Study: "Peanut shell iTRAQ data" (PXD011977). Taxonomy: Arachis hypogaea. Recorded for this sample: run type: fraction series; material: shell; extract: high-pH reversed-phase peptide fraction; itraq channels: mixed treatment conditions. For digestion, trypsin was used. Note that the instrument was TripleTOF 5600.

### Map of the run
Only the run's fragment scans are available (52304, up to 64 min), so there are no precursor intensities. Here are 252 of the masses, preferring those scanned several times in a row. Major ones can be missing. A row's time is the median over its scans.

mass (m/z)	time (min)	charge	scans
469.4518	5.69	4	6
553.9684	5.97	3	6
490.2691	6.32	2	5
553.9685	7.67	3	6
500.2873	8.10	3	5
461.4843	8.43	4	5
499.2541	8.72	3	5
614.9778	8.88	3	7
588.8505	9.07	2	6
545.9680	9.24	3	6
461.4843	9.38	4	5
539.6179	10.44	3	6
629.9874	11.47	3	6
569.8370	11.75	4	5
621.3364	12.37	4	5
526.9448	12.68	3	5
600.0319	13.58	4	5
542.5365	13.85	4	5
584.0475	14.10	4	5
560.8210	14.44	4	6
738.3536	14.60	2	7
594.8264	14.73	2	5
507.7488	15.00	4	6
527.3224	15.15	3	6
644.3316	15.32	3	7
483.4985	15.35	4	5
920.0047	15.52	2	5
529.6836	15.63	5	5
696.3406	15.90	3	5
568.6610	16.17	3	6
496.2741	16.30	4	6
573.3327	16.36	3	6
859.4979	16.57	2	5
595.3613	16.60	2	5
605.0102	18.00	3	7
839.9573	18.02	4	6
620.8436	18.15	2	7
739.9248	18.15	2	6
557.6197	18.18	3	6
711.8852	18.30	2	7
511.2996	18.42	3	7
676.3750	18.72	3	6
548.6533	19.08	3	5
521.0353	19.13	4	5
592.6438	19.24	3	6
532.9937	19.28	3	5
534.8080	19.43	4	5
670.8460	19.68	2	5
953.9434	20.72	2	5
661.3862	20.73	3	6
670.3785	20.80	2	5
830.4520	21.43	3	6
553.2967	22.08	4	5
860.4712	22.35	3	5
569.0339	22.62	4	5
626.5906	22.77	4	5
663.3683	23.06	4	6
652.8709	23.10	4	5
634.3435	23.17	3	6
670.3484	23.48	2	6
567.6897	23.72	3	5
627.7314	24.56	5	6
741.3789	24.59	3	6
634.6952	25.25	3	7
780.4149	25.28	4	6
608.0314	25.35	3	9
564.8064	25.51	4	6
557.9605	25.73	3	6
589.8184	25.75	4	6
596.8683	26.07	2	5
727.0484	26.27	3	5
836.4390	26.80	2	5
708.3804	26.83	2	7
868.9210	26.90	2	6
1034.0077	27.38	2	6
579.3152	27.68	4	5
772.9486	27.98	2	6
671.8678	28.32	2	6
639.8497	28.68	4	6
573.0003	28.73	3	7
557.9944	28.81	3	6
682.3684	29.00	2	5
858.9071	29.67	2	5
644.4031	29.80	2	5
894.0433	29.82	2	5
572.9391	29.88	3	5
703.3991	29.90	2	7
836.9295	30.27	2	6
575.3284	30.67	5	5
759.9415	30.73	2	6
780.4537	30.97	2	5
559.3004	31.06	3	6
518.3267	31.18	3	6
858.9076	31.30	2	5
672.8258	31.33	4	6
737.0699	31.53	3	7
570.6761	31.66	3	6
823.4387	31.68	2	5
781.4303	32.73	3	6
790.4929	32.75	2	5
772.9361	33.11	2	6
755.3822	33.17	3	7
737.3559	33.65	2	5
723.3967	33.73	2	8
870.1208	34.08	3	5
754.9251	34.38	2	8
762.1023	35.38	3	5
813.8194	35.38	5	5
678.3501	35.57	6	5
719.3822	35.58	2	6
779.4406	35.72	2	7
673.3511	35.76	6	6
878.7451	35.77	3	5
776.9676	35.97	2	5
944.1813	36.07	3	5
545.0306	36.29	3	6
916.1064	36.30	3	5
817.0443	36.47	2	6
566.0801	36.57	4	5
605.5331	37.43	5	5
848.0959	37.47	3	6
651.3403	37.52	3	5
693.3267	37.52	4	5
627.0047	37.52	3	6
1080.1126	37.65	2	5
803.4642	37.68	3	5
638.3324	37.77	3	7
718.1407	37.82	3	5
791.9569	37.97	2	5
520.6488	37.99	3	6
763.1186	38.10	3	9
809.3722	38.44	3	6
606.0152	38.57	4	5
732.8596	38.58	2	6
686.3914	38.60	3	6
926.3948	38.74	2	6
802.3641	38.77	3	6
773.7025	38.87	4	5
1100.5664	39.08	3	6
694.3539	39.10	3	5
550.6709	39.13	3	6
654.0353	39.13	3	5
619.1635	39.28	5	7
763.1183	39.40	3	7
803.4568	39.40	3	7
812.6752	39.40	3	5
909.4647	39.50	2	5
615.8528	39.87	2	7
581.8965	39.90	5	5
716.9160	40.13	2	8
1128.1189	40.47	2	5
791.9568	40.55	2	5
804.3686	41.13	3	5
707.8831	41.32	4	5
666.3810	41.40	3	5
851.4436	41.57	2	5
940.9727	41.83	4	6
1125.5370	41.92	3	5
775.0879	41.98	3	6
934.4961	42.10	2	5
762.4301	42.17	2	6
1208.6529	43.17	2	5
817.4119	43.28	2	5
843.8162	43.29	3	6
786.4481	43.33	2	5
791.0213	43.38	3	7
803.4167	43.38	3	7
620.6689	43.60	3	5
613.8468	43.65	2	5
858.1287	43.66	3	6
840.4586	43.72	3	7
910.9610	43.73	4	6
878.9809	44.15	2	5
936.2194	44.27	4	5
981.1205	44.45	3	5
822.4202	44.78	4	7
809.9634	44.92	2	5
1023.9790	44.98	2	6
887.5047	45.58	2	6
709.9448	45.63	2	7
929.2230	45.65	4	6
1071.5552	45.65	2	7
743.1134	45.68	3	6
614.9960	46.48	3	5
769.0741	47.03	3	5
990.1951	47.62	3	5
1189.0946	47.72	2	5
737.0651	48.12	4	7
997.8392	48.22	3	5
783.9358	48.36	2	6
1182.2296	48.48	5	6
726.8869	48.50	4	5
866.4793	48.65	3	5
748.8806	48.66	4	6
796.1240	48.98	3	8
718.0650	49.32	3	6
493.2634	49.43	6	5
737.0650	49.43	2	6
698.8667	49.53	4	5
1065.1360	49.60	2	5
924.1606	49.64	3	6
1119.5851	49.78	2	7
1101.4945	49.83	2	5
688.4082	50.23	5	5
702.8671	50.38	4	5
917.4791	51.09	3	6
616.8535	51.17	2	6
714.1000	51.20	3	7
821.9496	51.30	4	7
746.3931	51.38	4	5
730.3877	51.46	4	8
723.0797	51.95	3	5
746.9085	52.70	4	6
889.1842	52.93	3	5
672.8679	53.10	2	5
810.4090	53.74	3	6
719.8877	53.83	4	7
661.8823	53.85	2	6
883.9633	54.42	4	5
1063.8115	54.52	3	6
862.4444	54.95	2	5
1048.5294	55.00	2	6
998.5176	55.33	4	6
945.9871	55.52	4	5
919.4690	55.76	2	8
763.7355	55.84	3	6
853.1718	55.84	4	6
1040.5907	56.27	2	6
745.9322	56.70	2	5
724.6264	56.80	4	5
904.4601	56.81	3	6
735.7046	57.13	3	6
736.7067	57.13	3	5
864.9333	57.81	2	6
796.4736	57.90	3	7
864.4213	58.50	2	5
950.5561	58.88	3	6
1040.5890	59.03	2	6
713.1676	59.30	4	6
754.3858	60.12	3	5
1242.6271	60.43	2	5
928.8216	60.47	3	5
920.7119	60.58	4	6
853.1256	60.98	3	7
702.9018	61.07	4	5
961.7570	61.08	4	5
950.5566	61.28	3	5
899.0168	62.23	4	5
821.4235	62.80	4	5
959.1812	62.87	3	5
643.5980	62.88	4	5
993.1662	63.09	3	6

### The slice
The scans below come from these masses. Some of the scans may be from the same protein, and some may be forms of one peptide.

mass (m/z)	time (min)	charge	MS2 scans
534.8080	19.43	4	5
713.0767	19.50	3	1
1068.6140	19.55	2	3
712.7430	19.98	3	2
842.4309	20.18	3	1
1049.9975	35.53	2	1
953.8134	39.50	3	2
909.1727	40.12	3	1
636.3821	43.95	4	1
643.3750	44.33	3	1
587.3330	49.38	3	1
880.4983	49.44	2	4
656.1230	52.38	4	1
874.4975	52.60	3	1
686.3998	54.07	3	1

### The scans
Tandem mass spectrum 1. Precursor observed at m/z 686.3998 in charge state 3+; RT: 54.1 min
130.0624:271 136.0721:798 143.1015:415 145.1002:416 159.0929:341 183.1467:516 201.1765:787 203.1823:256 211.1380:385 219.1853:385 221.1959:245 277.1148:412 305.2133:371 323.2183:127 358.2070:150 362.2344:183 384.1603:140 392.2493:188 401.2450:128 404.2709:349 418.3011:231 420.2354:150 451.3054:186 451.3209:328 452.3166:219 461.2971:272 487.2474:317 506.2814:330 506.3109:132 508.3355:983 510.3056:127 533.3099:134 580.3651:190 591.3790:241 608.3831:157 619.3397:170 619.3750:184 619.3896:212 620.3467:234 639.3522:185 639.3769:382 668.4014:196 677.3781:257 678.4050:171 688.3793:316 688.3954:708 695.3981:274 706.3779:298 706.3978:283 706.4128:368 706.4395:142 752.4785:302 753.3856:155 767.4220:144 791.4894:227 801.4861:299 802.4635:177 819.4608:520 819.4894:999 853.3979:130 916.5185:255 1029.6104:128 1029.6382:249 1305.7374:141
Fragment ions: y1 at 451.3209, y2 at 508.3355, y3 at 639.3769, y4 at 752.4785, b1 at 392.2493, b2 at 506.2814, b3 at 619.3750, b4 at 706.3978, b5 at 819.4894, b7 at 1029.6382, b9 at 1305.7374, b4-H2O at 688.3954, b5-H2O at 801.4861, b5-NH3 at 802.4635, a3 at 591.3790, a5 at 791.4894, whole tag at 305.2133
Interpretation: (itraq8)-SNLSLPLFELMGK(itraq8) [99%]
Protein: NEDD8-activating enzyme E1 catalytic subunit (Ahy_B04g069408, A0A444ZCH9)

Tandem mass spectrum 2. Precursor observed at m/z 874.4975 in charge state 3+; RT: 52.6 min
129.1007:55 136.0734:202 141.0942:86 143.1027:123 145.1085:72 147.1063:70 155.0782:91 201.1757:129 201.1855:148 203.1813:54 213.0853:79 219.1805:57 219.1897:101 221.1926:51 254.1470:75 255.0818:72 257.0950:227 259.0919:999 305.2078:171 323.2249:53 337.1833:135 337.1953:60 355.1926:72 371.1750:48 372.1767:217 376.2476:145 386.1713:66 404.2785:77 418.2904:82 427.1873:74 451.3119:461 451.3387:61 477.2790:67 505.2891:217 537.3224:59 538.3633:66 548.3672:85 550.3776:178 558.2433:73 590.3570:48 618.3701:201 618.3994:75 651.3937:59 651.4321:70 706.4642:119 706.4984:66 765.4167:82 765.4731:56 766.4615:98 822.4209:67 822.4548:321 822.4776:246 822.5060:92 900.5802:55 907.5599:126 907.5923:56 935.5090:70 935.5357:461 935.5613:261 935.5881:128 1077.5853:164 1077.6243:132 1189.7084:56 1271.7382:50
Fragment ions: y1 at 451.3119, y2 at 550.3776, y4 at 706.4642, y6 at 935.5881, b1 at 376.2476, b2 at 505.2891, b3 at 618.3701, b5 at 822.4776, b6 at 935.5613, b10-H2O at 1271.7382, internal-PGV at 254.1470, internal-PGVT at 355.1926, Y immonium at 136.0734
Interpretation: (itraq8)-AELFGIPGVTYSFTQGVVK(itraq8) [99%]
Protein: NEDD8-activating enzyme E1 catalytic subunit (Ahy_B04g069408, A0A444ZCH9)

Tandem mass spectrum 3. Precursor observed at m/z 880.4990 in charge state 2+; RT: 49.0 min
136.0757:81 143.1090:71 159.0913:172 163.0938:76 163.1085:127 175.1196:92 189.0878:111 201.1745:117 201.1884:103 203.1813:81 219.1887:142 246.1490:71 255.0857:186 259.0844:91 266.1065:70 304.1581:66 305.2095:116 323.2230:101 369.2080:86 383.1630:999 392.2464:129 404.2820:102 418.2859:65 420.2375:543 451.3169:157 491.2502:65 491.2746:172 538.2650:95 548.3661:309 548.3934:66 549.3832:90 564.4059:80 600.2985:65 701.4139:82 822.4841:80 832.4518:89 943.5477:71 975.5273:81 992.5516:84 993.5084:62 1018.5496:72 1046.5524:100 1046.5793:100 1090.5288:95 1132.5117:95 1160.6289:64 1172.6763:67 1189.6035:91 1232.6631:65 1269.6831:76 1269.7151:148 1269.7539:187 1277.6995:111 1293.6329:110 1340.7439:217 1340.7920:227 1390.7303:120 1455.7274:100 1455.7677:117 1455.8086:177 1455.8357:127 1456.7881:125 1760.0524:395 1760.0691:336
Fragment ions: y1 at 175.1196, y10 at 1172.6763, y11 at 1269.7151, y12 at 1340.7439, b1 at 420.2375, b2 at 491.2746, b4 at 701.4139, b5 at 832.4518, b7 at 1090.5288, b8 at 1189.6035, a1 at 392.2464, whole tag at 305.2095
Interpretation: (itraq8)-DAPLMEEVLLVAR [99%]
Protein: CYTH domain-containing protein (Ahy_B01g056531, A0A445AZ07)

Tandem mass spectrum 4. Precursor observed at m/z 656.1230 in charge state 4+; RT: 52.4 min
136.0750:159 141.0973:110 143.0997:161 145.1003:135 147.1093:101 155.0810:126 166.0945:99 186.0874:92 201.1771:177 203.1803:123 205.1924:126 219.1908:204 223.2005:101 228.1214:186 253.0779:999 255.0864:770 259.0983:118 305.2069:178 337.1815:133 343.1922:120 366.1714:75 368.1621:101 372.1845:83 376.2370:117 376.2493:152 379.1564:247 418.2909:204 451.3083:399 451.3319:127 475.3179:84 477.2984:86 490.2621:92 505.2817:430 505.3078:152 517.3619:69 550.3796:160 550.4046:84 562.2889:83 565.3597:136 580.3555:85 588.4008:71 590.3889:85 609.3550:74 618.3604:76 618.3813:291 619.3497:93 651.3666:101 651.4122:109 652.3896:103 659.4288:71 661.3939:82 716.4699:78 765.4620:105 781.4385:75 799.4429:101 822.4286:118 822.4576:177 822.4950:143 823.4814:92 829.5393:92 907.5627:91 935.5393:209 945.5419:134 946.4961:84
The same neutral mass as scan 2, in a different charge state and at about the same time. The peaks in common include scan 2's b1, b2, y1 and y2.
Fragment ions: y1 at 451.3083, y2 at 550.3796, b1 at 376.2493, b2 at 505.2817, b5 at 822.4576, b6 at 935.5393, a2 at 477.2984, Y immonium at 136.0750, whole tag at 305.2069
Interpretation: (itraq8)-AELFGIPGVTYSFTQGVVK(itraq8) [90%]
Protein: NEDD8-activating enzyme E1 catalytic subunit (Ahy_B04g069408, A0A444ZCH9)

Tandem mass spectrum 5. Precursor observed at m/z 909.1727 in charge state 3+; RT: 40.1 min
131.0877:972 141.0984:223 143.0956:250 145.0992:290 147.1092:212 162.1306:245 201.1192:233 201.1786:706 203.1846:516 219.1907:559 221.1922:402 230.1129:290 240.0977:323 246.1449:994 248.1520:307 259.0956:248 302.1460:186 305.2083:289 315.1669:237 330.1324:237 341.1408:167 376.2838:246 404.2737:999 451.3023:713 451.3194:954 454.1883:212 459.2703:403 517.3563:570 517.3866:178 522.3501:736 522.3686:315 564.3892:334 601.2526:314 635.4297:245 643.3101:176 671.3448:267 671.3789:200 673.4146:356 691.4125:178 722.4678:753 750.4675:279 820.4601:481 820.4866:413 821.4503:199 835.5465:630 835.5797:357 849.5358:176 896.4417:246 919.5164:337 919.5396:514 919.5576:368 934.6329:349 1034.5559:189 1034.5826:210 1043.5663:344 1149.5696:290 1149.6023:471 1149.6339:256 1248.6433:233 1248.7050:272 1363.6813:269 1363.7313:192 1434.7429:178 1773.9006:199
Fragment ions: y1 at 451.3194, y2 at 522.3501, y3 at 635.4297, y4 at 722.4678, y5 at 835.5465, y6 at 934.6329, b1 at 404.2737, b2 at 517.3563, b4 at 691.4125, b5 at 820.4601, b6 at 919.5396, b7 at 1034.5559, b8 at 1149.6023, b9 at 1248.6433, b10 at 1363.6813, b11 at 1434.7429, b4-H2O at 673.4146, b14-H2O at 1773.9006, a1 at 376.2838, whole tag at 305.2083
Interpretation: (itraq8)-VLSSEVN(deam)DVDATQQVLSLAK(itraq8) [99%]
Protein: ATP-dependent (S)-NAD(P)H-hydrate dehydratase (Ahy_A10g050581, A0A445B9V8)

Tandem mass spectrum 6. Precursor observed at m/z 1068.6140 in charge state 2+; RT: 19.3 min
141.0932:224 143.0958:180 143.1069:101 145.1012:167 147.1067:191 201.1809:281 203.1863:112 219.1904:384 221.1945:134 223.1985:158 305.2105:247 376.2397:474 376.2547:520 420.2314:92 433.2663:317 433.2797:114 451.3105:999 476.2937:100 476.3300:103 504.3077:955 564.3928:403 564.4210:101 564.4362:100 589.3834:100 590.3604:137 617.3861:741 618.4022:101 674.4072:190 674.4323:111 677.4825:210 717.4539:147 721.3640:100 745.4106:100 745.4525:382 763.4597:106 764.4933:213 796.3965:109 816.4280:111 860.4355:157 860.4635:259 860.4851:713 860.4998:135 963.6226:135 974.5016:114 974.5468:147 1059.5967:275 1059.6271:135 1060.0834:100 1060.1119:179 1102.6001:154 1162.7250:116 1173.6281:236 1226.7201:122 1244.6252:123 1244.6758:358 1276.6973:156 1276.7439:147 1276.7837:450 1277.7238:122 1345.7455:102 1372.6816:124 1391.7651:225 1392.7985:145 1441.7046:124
Fragment ions: y1 at 451.3105, y2 at 564.3928, y3 at 677.4825, y6 at 963.6226, y8 at 1162.7250, y9 at 1276.7439, y10 at 1391.7651, b1 at 376.2547, b2 at 433.2663, b3 at 504.3077, b4 at 617.3861, b5 at 674.4072, b6 at 745.4525, b7 at 860.4851, b8 at 974.5016, b9 at 1102.6001, b10 at 1173.6281, b11 at 1244.6758, a6 at 717.4539, prec-H2O 2+ at 1059.5967, prec-NH3 2+ at 1060.1119, whole tag at 305.2105
Interpretation: (itraq8)-AGAIGAN(deam)NQAAQSILK(itraq8) [95%]
Protein: Proteasome alpha-type subunits domain-containing protein (Ahy_B02g061349, A0A445AKS9)

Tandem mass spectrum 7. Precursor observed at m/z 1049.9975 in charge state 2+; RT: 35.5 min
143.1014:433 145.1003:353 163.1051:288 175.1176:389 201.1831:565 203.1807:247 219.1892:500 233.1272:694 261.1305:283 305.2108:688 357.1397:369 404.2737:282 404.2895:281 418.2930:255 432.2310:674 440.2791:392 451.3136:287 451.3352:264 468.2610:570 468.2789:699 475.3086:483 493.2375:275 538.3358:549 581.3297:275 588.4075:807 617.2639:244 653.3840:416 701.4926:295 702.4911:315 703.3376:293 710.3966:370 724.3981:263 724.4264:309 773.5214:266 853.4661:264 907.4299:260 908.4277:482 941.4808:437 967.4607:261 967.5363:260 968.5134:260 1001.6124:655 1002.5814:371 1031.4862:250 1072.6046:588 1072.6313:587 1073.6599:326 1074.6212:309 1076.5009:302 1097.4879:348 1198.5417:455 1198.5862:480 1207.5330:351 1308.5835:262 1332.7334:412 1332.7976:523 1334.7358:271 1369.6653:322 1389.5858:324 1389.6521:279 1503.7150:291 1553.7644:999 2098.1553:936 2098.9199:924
Fragment ions: y1 at 175.1176, y3 at 432.2310, y8 at 1097.4879, y10 at 1389.5858, b1 at 468.2789, b3 at 710.3966, a1 at 440.2791, whole tag at 305.2108
Interpretation: (itraq8)-YIEYEYMQQDWAR [90%]
Protein: Suppressor of forked domain-containing protein (Ahy_A06g027801, A0A445CPT5)

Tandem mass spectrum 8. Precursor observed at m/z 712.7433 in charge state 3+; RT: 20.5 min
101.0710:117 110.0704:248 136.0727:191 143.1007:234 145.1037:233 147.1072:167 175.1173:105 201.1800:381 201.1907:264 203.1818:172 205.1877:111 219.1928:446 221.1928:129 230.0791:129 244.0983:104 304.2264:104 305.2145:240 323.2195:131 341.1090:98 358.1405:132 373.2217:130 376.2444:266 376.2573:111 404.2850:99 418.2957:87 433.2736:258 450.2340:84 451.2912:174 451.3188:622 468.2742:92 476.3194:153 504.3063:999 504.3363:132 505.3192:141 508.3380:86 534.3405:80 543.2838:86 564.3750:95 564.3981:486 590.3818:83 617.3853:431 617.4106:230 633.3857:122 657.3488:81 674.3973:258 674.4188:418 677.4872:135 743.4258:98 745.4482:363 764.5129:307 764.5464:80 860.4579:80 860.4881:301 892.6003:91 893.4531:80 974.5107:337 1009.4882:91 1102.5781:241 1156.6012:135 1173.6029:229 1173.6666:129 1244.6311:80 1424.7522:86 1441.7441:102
The same neutral mass as scan 6, at another charge. Shared peaks include that scan's b6, b7, b8, b9, b10, y1, y2 and y3.
Fragment ions: y1 at 451.3188, y2 at 564.3981, y3 at 677.4872, y4 at 764.5129, b1 at 376.2444, b2 at 433.2736, b3 at 504.3063, b4 at 617.3853, b5 at 674.4188, b6 at 745.4482, b7 at 860.4881, b8 at 974.5107, b9 at 1102.5781, b10 at 1173.6029, b11 at 1244.6311, b10-NH3 at 1156.6012, b13-H2O at 1441.7441, a3 at 476.3194, Q immonium at 101.0710
Interpretation: (itraq8)-AGAIGAN(deam)NQAAQSILK(itraq8) [80%]; (itraq8)-AGAIGANN(deam)QAAQSILK(itraq8) [15%]
The doubt is over which residue is modified.
Protein: Proteasome alpha-type subunits domain-containing protein (Ahy_B02g061349, A0A445AKS9)

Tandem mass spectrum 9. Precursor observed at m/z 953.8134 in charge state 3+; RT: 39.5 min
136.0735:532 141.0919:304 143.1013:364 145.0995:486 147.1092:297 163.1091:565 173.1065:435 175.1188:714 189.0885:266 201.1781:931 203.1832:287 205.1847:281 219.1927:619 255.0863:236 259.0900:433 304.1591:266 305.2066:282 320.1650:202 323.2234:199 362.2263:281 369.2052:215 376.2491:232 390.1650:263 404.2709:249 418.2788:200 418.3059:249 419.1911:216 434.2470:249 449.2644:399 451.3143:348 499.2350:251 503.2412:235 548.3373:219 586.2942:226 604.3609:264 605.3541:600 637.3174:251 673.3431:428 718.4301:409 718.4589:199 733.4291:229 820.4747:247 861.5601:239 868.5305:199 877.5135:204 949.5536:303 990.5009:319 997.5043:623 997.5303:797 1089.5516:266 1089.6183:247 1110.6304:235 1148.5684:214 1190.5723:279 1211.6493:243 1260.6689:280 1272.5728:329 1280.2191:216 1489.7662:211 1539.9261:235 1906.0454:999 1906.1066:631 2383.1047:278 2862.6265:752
Fragment ions: y1 at 175.1188, y11 at 1272.5728, b1 at 434.2470, b3 at 604.3609, b7 at 990.5009, b8 at 1089.5516, Y immonium at 136.0735
Interpretation: (itraq8)-ELGAEGEVTGNILSANDYSLSYPR [90%]
Protein: Desiccation-related protein PCC13-62 (Ahy_B04g070067, A0A444ZEK5)

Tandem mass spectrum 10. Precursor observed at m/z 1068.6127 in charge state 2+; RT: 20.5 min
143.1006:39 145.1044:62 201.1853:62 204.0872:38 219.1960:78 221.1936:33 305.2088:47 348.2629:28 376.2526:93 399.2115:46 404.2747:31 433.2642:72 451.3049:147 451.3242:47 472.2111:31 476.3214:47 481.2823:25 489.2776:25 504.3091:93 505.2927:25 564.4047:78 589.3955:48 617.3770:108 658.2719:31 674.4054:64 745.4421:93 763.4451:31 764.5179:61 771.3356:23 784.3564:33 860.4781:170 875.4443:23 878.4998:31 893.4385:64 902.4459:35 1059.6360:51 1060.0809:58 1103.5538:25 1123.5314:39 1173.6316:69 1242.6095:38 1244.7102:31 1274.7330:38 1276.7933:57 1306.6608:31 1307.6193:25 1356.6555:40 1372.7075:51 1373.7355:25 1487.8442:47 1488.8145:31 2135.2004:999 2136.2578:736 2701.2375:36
The same precursor as scan 6. Recurring here: that scan's b1, b2, b3, b5, b6, b7, b10 and y2.
Fragment ions: y1 at 451.3242, y2 at 564.4047, y4 at 764.5179, b1 at 376.2526, b2 at 433.2642, b3 at 504.3091, b5 at 674.4054, b6 at 745.4421, b7 at 860.4781, b10 at 1173.6316, b12 at 1372.7075, a3 at 476.3214, prec-NH3 2+ at 1060.0809
Interpretation: (itraq8)-AGAIGAN(deam)NQAAQSILK(itraq8) [98%]
Protein: Proteasome alpha-type subunits domain-containing protein (Ahy_B02g061349, A0A445AKS9)

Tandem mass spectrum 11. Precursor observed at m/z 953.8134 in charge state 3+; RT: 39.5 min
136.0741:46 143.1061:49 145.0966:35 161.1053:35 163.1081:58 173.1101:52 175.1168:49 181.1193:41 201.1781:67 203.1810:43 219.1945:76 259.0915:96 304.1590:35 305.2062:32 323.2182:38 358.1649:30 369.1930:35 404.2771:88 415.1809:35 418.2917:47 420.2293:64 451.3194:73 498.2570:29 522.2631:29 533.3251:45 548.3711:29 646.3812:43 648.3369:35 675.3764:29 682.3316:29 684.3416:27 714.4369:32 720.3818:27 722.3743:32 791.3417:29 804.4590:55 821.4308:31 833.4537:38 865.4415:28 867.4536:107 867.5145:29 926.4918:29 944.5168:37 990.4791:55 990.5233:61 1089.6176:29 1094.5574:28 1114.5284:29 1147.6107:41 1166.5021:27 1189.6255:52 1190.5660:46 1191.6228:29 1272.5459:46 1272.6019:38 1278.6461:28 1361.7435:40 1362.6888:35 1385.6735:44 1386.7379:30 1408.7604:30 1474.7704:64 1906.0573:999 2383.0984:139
Fragment ions: y1 at 175.1168, y4 at 522.2631, y6 at 722.3743, y9 at 1114.5284, y11 at 1272.6019, y12 at 1385.6735, b7 at 990.5233, b12 at 1474.7704, y12-H2O 2+ at 684.3416, Y immonium at 136.0741
Interpretation: (itraq8)-ELGAEGEVTGNILSANDYSLSYPR [90%]
Protein: Desiccation-related protein PCC13-62 (Ahy_B04g070067, A0A444ZEK5)

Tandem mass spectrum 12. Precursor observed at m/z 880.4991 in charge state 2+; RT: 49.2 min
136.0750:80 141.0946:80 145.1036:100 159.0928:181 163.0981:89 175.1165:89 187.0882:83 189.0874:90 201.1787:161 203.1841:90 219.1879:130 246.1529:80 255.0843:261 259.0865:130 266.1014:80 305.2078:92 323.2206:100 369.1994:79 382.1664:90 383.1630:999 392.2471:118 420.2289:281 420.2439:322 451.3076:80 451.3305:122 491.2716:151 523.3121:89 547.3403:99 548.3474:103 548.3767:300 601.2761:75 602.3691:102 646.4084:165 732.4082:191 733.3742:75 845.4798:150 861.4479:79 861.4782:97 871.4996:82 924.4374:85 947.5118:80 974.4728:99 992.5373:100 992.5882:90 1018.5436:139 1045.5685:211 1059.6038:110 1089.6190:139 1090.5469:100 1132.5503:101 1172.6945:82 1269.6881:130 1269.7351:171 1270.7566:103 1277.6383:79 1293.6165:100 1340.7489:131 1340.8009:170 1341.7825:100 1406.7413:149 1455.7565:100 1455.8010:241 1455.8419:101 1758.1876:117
Same precursor as scan 3 and at about the same time. Shared peaks include that scan's b1, b2, b7, y1, y11 and y12.
Fragment ions: y1 at 175.1165, y2 at 246.1529, y9 at 1059.6038, y11 at 1269.7351, y12 at 1340.7489, b1 at 420.2439, b2 at 491.2716, b7 at 1090.5469, a1 at 392.2471, prec-H2O 2+ at 871.4996
Interpretation: (itraq8)-DAPLMEEVLLVAR [99%]
Protein: CYTH domain-containing protein (Ahy_B01g056531, A0A445AZ07)

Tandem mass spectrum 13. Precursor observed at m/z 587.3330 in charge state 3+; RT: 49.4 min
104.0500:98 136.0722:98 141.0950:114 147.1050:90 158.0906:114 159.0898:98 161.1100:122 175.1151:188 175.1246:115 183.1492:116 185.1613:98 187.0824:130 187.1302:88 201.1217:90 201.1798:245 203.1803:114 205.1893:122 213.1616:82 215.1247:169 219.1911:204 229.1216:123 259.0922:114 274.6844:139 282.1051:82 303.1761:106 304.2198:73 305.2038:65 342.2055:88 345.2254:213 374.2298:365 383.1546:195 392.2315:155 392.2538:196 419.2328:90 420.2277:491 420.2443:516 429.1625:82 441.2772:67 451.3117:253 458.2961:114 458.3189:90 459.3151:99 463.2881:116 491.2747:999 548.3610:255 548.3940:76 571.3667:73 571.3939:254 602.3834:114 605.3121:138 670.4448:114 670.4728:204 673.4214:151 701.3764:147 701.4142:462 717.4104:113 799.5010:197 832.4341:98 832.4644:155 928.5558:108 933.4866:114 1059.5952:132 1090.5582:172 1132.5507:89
Same neutral mass as scan 3, in a different charge state and at about the same time. Shared peaks include that scan's b1, b2, b4 and b5.
Fragment ions: y3 at 345.2254, y4 at 458.3189, y5 at 571.3939, y6 at 670.4728, y7 at 799.5010, y8 at 928.5558, y9 at 1059.5952, b1 at 420.2443, b2 at 491.2747, b4 at 701.4142, b5 at 832.4644, b7 at 1090.5582, y1-NH3 at 158.0906, y4-NH3 at 441.2772, a1 at 392.2538, a2 at 463.2881, a4 at 673.4214, internal-EVL at 342.2055, M immonium at 104.0500
Interpretation: (itraq8)-DAPLMEEVLLVAR [99%]
Protein: CYTH domain-containing protein (Ahy_B01g056531, A0A445AZ07)

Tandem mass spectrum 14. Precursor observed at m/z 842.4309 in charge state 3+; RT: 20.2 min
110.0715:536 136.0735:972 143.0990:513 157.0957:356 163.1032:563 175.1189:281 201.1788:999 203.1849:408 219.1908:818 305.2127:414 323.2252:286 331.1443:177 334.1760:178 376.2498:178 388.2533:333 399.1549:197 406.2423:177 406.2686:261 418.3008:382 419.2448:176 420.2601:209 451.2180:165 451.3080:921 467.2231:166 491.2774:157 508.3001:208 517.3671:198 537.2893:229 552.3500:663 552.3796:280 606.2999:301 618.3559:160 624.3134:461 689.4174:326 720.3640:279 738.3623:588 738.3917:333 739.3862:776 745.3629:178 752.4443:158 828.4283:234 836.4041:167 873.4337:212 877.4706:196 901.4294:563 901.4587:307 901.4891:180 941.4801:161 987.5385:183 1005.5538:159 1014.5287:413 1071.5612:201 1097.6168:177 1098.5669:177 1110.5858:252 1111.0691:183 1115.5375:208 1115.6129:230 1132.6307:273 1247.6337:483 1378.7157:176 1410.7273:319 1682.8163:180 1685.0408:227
Fragment ions: y1 at 451.3080, y2 at 552.3500, y3 at 689.4174, y8 at 1132.6307, y9 at 1247.6337, y9 2+ at 624.3134, y10 at 1410.7273, b2 at 537.2893, b4 at 738.3623, b5 at 901.4294, b6 at 1014.5287, b7 at 1115.5375, y8-NH3 at 1115.6129, b4-H2O at 720.3640, a5 at 873.4337, prec-H2O 3+ at 836.4041, H immonium at 110.0715, Y immonium at 136.0735
Interpretation: (itraq8)-TMSNYLTYN(deam)GSEGLHTK(itraq8) [85%]
Protein: NEDD8-activating enzyme E1 catalytic subunit (Ahy_B04g069408, A0A444ZCH9)

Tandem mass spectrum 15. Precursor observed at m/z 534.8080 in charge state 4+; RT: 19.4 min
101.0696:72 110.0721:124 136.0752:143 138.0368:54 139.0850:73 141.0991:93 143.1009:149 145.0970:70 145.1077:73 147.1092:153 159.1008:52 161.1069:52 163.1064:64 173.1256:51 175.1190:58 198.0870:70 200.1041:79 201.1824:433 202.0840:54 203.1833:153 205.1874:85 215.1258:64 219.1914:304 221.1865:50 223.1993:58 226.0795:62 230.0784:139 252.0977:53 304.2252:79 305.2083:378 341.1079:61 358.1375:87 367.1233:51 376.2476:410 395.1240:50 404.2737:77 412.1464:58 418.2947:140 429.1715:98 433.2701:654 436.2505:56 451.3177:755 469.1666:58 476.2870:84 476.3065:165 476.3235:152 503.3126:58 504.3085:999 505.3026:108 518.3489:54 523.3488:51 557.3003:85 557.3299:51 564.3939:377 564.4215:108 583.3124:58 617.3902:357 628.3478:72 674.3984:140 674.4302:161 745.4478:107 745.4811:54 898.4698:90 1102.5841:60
Fragment ions: y1 at 451.3177, y2 at 564.3939, b1 at 376.2476, b2 at 433.2701, b3 at 504.3085, b4 at 617.3902, b6 at 745.4478, b9 at 1102.5841, a3 at 476.3065, internal-QA at 200.1041, internal-NN(deam) at 230.0784, internal-NN(deam)Q at 358.1375, internal-ANN(deam)Q at 429.1715, Q immonium at 101.0696
Interpretation: (itraq8)-AGAIGANN(deam)QAAQSILK(itraq8) [40%]; (itraq8)-AGAIGAN(deam)NQAAQSILK(itraq8) [35%]; (itraq8)-AGAIGANNQ(deam)AAQSILK(itraq8) [10%]; (itraq8)-AGAIGANNQAAQ(deam)SILK(itraq8) [5%]
The doubt is over which residue is modified.
Protein: Proteasome alpha-type subunits domain-containing protein (Ahy_B02g061349, A0A445AKS9)

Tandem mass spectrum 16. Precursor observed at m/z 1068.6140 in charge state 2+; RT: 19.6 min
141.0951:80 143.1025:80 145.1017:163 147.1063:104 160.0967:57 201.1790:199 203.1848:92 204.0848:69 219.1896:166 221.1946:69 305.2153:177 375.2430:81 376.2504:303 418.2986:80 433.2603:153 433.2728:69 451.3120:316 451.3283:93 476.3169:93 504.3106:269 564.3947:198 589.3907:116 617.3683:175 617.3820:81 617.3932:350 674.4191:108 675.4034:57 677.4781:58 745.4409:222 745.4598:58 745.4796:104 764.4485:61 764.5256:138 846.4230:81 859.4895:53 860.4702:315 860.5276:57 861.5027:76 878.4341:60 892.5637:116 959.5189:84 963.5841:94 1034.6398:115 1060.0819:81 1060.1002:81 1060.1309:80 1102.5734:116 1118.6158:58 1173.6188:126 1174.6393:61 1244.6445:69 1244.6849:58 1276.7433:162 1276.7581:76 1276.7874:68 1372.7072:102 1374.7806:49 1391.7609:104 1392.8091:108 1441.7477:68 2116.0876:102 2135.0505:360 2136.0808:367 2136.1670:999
The same precursor as scan 6 and at about the same time. Shared peaks include that scan's b6, b7, b10, y1, y2, y3, y9 and y10.
Fragment ions: y1 at 451.3120, y2 at 564.3947, y3 at 677.4781, y4 at 764.5256, y5 at 892.5637, y7 at 1034.6398, y9 at 1276.7581, y10 at 1391.7609, b1 at 376.2504, b2 at 433.2728, b3 at 504.3106, b4 at 617.3932, b5 at 674.4191, b6 at 745.4598, b7 at 860.4702, b9 at 1102.5734, b10 at 1173.6188, b11 at 1244.6445, b12 at 1372.7072, b13-H2O at 1441.7477, a3 at 476.3169, prec-NH3 2+ at 1060.1002
Interpretation: (itraq8)-AGAIGAN(deam)NQAAQSILK(itraq8) [95%]
Protein: Proteasome alpha-type subunits domain-containing protein (Ahy_B02g061349, A0A445AKS9)

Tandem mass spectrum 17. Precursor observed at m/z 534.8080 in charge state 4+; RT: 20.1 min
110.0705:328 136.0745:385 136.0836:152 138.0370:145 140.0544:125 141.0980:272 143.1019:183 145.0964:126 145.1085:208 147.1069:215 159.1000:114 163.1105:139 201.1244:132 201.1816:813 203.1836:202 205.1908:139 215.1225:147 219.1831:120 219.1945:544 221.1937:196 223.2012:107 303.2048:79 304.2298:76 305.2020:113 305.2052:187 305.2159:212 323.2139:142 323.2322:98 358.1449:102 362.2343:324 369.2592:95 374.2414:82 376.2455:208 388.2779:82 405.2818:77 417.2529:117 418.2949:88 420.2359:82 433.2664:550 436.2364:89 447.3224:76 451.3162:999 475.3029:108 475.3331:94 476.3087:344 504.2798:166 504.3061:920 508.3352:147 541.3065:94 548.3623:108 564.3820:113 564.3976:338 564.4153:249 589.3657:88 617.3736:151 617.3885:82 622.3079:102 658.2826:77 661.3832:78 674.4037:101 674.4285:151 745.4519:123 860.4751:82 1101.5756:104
The same neutral mass as scan 10, in a different charge state and at about the same time. Recurring here: that scan's b1, b2, b3, b5, b6, b7, y1 and y2.
Fragment ions: y1 at 451.3162, y2 at 564.3976, b1 at 376.2455, b2 at 433.2664, b3 at 504.3061, b4 at 617.3885, b5 at 674.4037, b6 at 745.4519, b7 at 860.4751, y4-NH3 2+ at 374.2414, a2 at 405.2818, a3 at 476.3087
Interpretation: (itraq8)-AGAIGAN(deam)NQAAQSILK(itraq8) [80%]; (itraq8)-AGAIGANN(deam)QAAQSILK(itraq8) [10%]; (itraq8)-AGAIGANNQAAQ(deam)SILK(itraq8) [5%]
The doubt is over which residue is modified.
Protein: Proteasome alpha-type subunits domain-containing protein (Ahy_B02g061349, A0A445AKS9)

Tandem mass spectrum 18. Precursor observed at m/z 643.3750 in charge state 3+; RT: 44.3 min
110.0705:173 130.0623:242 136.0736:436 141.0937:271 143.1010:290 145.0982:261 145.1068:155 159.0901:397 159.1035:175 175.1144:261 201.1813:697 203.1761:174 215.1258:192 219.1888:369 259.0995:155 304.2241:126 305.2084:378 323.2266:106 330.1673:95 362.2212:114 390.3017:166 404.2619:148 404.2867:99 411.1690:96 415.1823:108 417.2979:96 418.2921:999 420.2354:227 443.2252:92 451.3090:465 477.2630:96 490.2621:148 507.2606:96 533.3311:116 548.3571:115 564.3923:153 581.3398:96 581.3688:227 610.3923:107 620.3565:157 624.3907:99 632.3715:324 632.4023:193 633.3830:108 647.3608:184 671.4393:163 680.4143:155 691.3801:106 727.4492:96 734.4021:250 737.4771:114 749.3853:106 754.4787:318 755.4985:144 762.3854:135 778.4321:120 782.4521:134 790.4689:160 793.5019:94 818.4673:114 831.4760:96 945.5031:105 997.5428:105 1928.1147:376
Fragment ions: none
Interpretation: unknown

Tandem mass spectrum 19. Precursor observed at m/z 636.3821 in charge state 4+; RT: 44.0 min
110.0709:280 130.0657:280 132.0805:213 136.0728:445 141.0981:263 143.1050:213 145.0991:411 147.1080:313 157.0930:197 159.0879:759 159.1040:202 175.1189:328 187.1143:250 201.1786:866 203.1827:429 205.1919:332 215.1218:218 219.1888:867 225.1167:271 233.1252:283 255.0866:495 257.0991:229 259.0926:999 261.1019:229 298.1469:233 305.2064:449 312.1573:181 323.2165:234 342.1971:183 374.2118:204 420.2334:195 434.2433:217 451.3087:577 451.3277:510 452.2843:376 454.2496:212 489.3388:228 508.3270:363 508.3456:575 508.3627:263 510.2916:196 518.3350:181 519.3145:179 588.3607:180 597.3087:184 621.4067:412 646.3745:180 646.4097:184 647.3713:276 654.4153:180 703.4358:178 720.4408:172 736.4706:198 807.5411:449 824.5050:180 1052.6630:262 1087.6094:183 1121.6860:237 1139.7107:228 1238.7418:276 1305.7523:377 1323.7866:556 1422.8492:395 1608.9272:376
Fragment ions: y2 at 508.3456, b4 at 1052.6630, b5 at 1139.7107, b7 at 1323.7866, b8 at 1422.8492, b9 at 1608.9272, b4-NH3 2+ at 518.3350, b5-H2O at 1121.6860, b7-H2O at 1305.7523
Interpretation: (itraq8)-K(itraq8)APFSPSVWEAILGK(itraq8) [90%]
Protein: Pentatricopeptide repeat-containing protein (Ahy_B05g079395, A0A444Z9T3)

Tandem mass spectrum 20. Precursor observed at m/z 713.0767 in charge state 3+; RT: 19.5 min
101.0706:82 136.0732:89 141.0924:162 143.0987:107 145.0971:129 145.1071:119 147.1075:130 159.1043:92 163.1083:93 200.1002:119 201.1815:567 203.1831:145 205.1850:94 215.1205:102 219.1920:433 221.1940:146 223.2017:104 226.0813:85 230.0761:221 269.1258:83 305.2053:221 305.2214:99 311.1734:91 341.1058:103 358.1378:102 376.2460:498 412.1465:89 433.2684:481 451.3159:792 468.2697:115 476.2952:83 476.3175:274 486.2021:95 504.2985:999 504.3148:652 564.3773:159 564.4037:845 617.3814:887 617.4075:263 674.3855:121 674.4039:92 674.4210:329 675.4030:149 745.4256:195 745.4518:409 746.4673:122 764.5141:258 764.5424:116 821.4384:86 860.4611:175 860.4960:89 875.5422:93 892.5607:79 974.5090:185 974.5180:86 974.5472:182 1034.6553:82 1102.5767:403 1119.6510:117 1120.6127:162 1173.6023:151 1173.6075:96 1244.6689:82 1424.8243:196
Fragment ions: y1 at 451.3159, y2 at 564.4037, y4 at 764.5141, y5 at 892.5607, y7 at 1034.6553, b1 at 376.2460, b2 at 433.2684, b3 at 504.3148, b4 at 617.3814, b5 at 674.4210, b6 at 745.4518, b8 at 974.5180, b9 at 1102.5767, b10 at 1173.6075, b11 at 1244.6689, y5-NH3 at 875.5422, a3 at 476.3175, internal-QA at 200.1002, internal-NN(deam) at 230.0761, internal-NN(deam)Q at 358.1378, Q immonium at 101.0706
Interpretation: (itraq8)-AGAIGANN(deam)QAAQSILK(itraq8) with an M+1 precursor [90%]
Protein: Proteasome alpha-type subunits domain-containing protein (Ahy_B02g061349, A0A445AKS9)

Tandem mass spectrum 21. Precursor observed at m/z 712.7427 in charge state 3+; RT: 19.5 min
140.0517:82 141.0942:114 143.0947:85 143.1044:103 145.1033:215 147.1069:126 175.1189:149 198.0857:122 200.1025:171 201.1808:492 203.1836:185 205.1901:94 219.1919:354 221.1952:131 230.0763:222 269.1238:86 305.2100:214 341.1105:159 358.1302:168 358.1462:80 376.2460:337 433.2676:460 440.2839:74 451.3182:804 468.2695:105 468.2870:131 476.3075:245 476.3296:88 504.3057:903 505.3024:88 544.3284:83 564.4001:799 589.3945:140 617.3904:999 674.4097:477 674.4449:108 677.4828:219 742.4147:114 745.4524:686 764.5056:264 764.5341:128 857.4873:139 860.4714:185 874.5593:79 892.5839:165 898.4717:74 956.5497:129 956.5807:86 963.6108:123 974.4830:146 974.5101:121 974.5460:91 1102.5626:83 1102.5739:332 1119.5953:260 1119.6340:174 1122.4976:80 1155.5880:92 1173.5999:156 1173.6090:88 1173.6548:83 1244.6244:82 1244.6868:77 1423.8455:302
The same neutral mass as scan 10, in a different charge state. Recurring here: scan 10's b3, b5, b6, b7, b10, y1, y2 and y4.
Fragment ions: y1 at 451.3182, y2 at 564.4001, y3 at 677.4828, y4 at 764.5056, y5 at 892.5839, y6 at 963.6108, b1 at 376.2460, b2 at 433.2676, b3 at 504.3057, b4 at 617.3904, b5 at 674.4097, b6 at 745.4524, b7 at 860.4714, b8 at 974.5101, b9 at 1102.5739, b10 at 1173.6090, y5-H2O at 874.5593, b10-H2O at 1155.5880, a3 at 476.3075, a4 at 589.3945, internal-QA at 200.1025, internal-N(deam)N at 230.0763, whole tag at 305.2100
Interpretation: (itraq8)-AGAIGAN(deam)NQAAQSILK(itraq8) [95%]
Protein: Proteasome alpha-type subunits domain-containing protein (Ahy_B02g061349, A0A445AKS9)

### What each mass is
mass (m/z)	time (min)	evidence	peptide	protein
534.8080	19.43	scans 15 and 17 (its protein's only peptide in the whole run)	(itraq8)-AGAIGAN(deam)NQAAQSILK(itraq8) (site uncertain)	Proteasome alpha-type subunits domain-containing protein (A0A445AKS9) (rests on one peptide)
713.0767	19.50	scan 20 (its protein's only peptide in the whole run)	(itraq8)-AGAIGANN(deam)QAAQSILK(itraq8) with an M+1 precursor	Proteasome alpha-type subunits domain-containing protein (A0A445AKS9) (rests on one peptide)
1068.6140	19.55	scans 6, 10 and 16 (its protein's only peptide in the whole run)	(itraq8)-AGAIGAN(deam)NQAAQSILK(itraq8)	Proteasome alpha-type subunits domain-containing protein (A0A445AKS9) (rests on one peptide)
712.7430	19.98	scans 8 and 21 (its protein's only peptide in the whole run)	(itraq8)-AGAIGAN(deam)NQAAQSILK(itraq8)	Proteasome alpha-type subunits domain-containing protein (A0A445AKS9) (rests on one peptide)
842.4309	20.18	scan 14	(itraq8)-TMSNYLTYN(deam)GSEGLHTK(itraq8)	NEDD8-activating enzyme E1 catalytic subunit (A0A444ZCH9)
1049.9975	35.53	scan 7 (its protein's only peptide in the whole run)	(itraq8)-YIEYEYMQQDWAR	Suppressor of forked domain-containing protein (A0A445CPT5) (rests on one peptide)
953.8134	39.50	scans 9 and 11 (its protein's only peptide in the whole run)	(itraq8)-ELGAEGEVTGNILSANDYSLSYPR	Desiccation-related protein PCC13-62 (A0A444ZEK5) (rests on one peptide)
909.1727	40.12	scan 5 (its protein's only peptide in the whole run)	(itraq8)-VLSSEVN(deam)DVDATQQVLSLAK(itraq8)	ATP-dependent (S)-NAD(P)H-hydrate dehydratase (A0A445B9V8) (rests on one peptide)
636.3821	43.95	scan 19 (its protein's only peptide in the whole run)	(itraq8)-K(itraq8)APFSPSVWEAILGK(itraq8)	Pentatricopeptide repeat-containing protein (A0A444Z9T3) (rests on one peptide)
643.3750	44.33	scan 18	unlabelled	-
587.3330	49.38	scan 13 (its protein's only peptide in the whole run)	(itraq8)-DAPLMEEVLLVAR	CYTH domain-containing protein (A0A445AZ07) (rests on one peptide)
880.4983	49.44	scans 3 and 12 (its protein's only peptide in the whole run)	(itraq8)-DAPLMEEVLLVAR	CYTH domain-containing protein (A0A445AZ07) (rests on one peptide)
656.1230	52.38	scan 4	(itraq8)-AELFGIPGVTYSFTQGVVK(itraq8)	NEDD8-activating enzyme E1 catalytic subunit (A0A444ZCH9)
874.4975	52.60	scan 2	(itraq8)-AELFGIPGVTYSFTQGVVK(itraq8)	NEDD8-activating enzyme E1 catalytic subunit (A0A444ZCH9)
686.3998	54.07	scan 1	(itraq8)-SNLSLPLFELMGK(itraq8)	NEDD8-activating enzyme E1 catalytic subunit (A0A444ZCH9)

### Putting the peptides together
- Scans 1, 2, 4 and 14: 3 peptides of NEDD8-activating enzyme E1 catalytic subunit (Ahy_B04g069408, A0A444ZCH9). These scans cover residues 277-295, 326-342 and 410-422 of its 466 residues.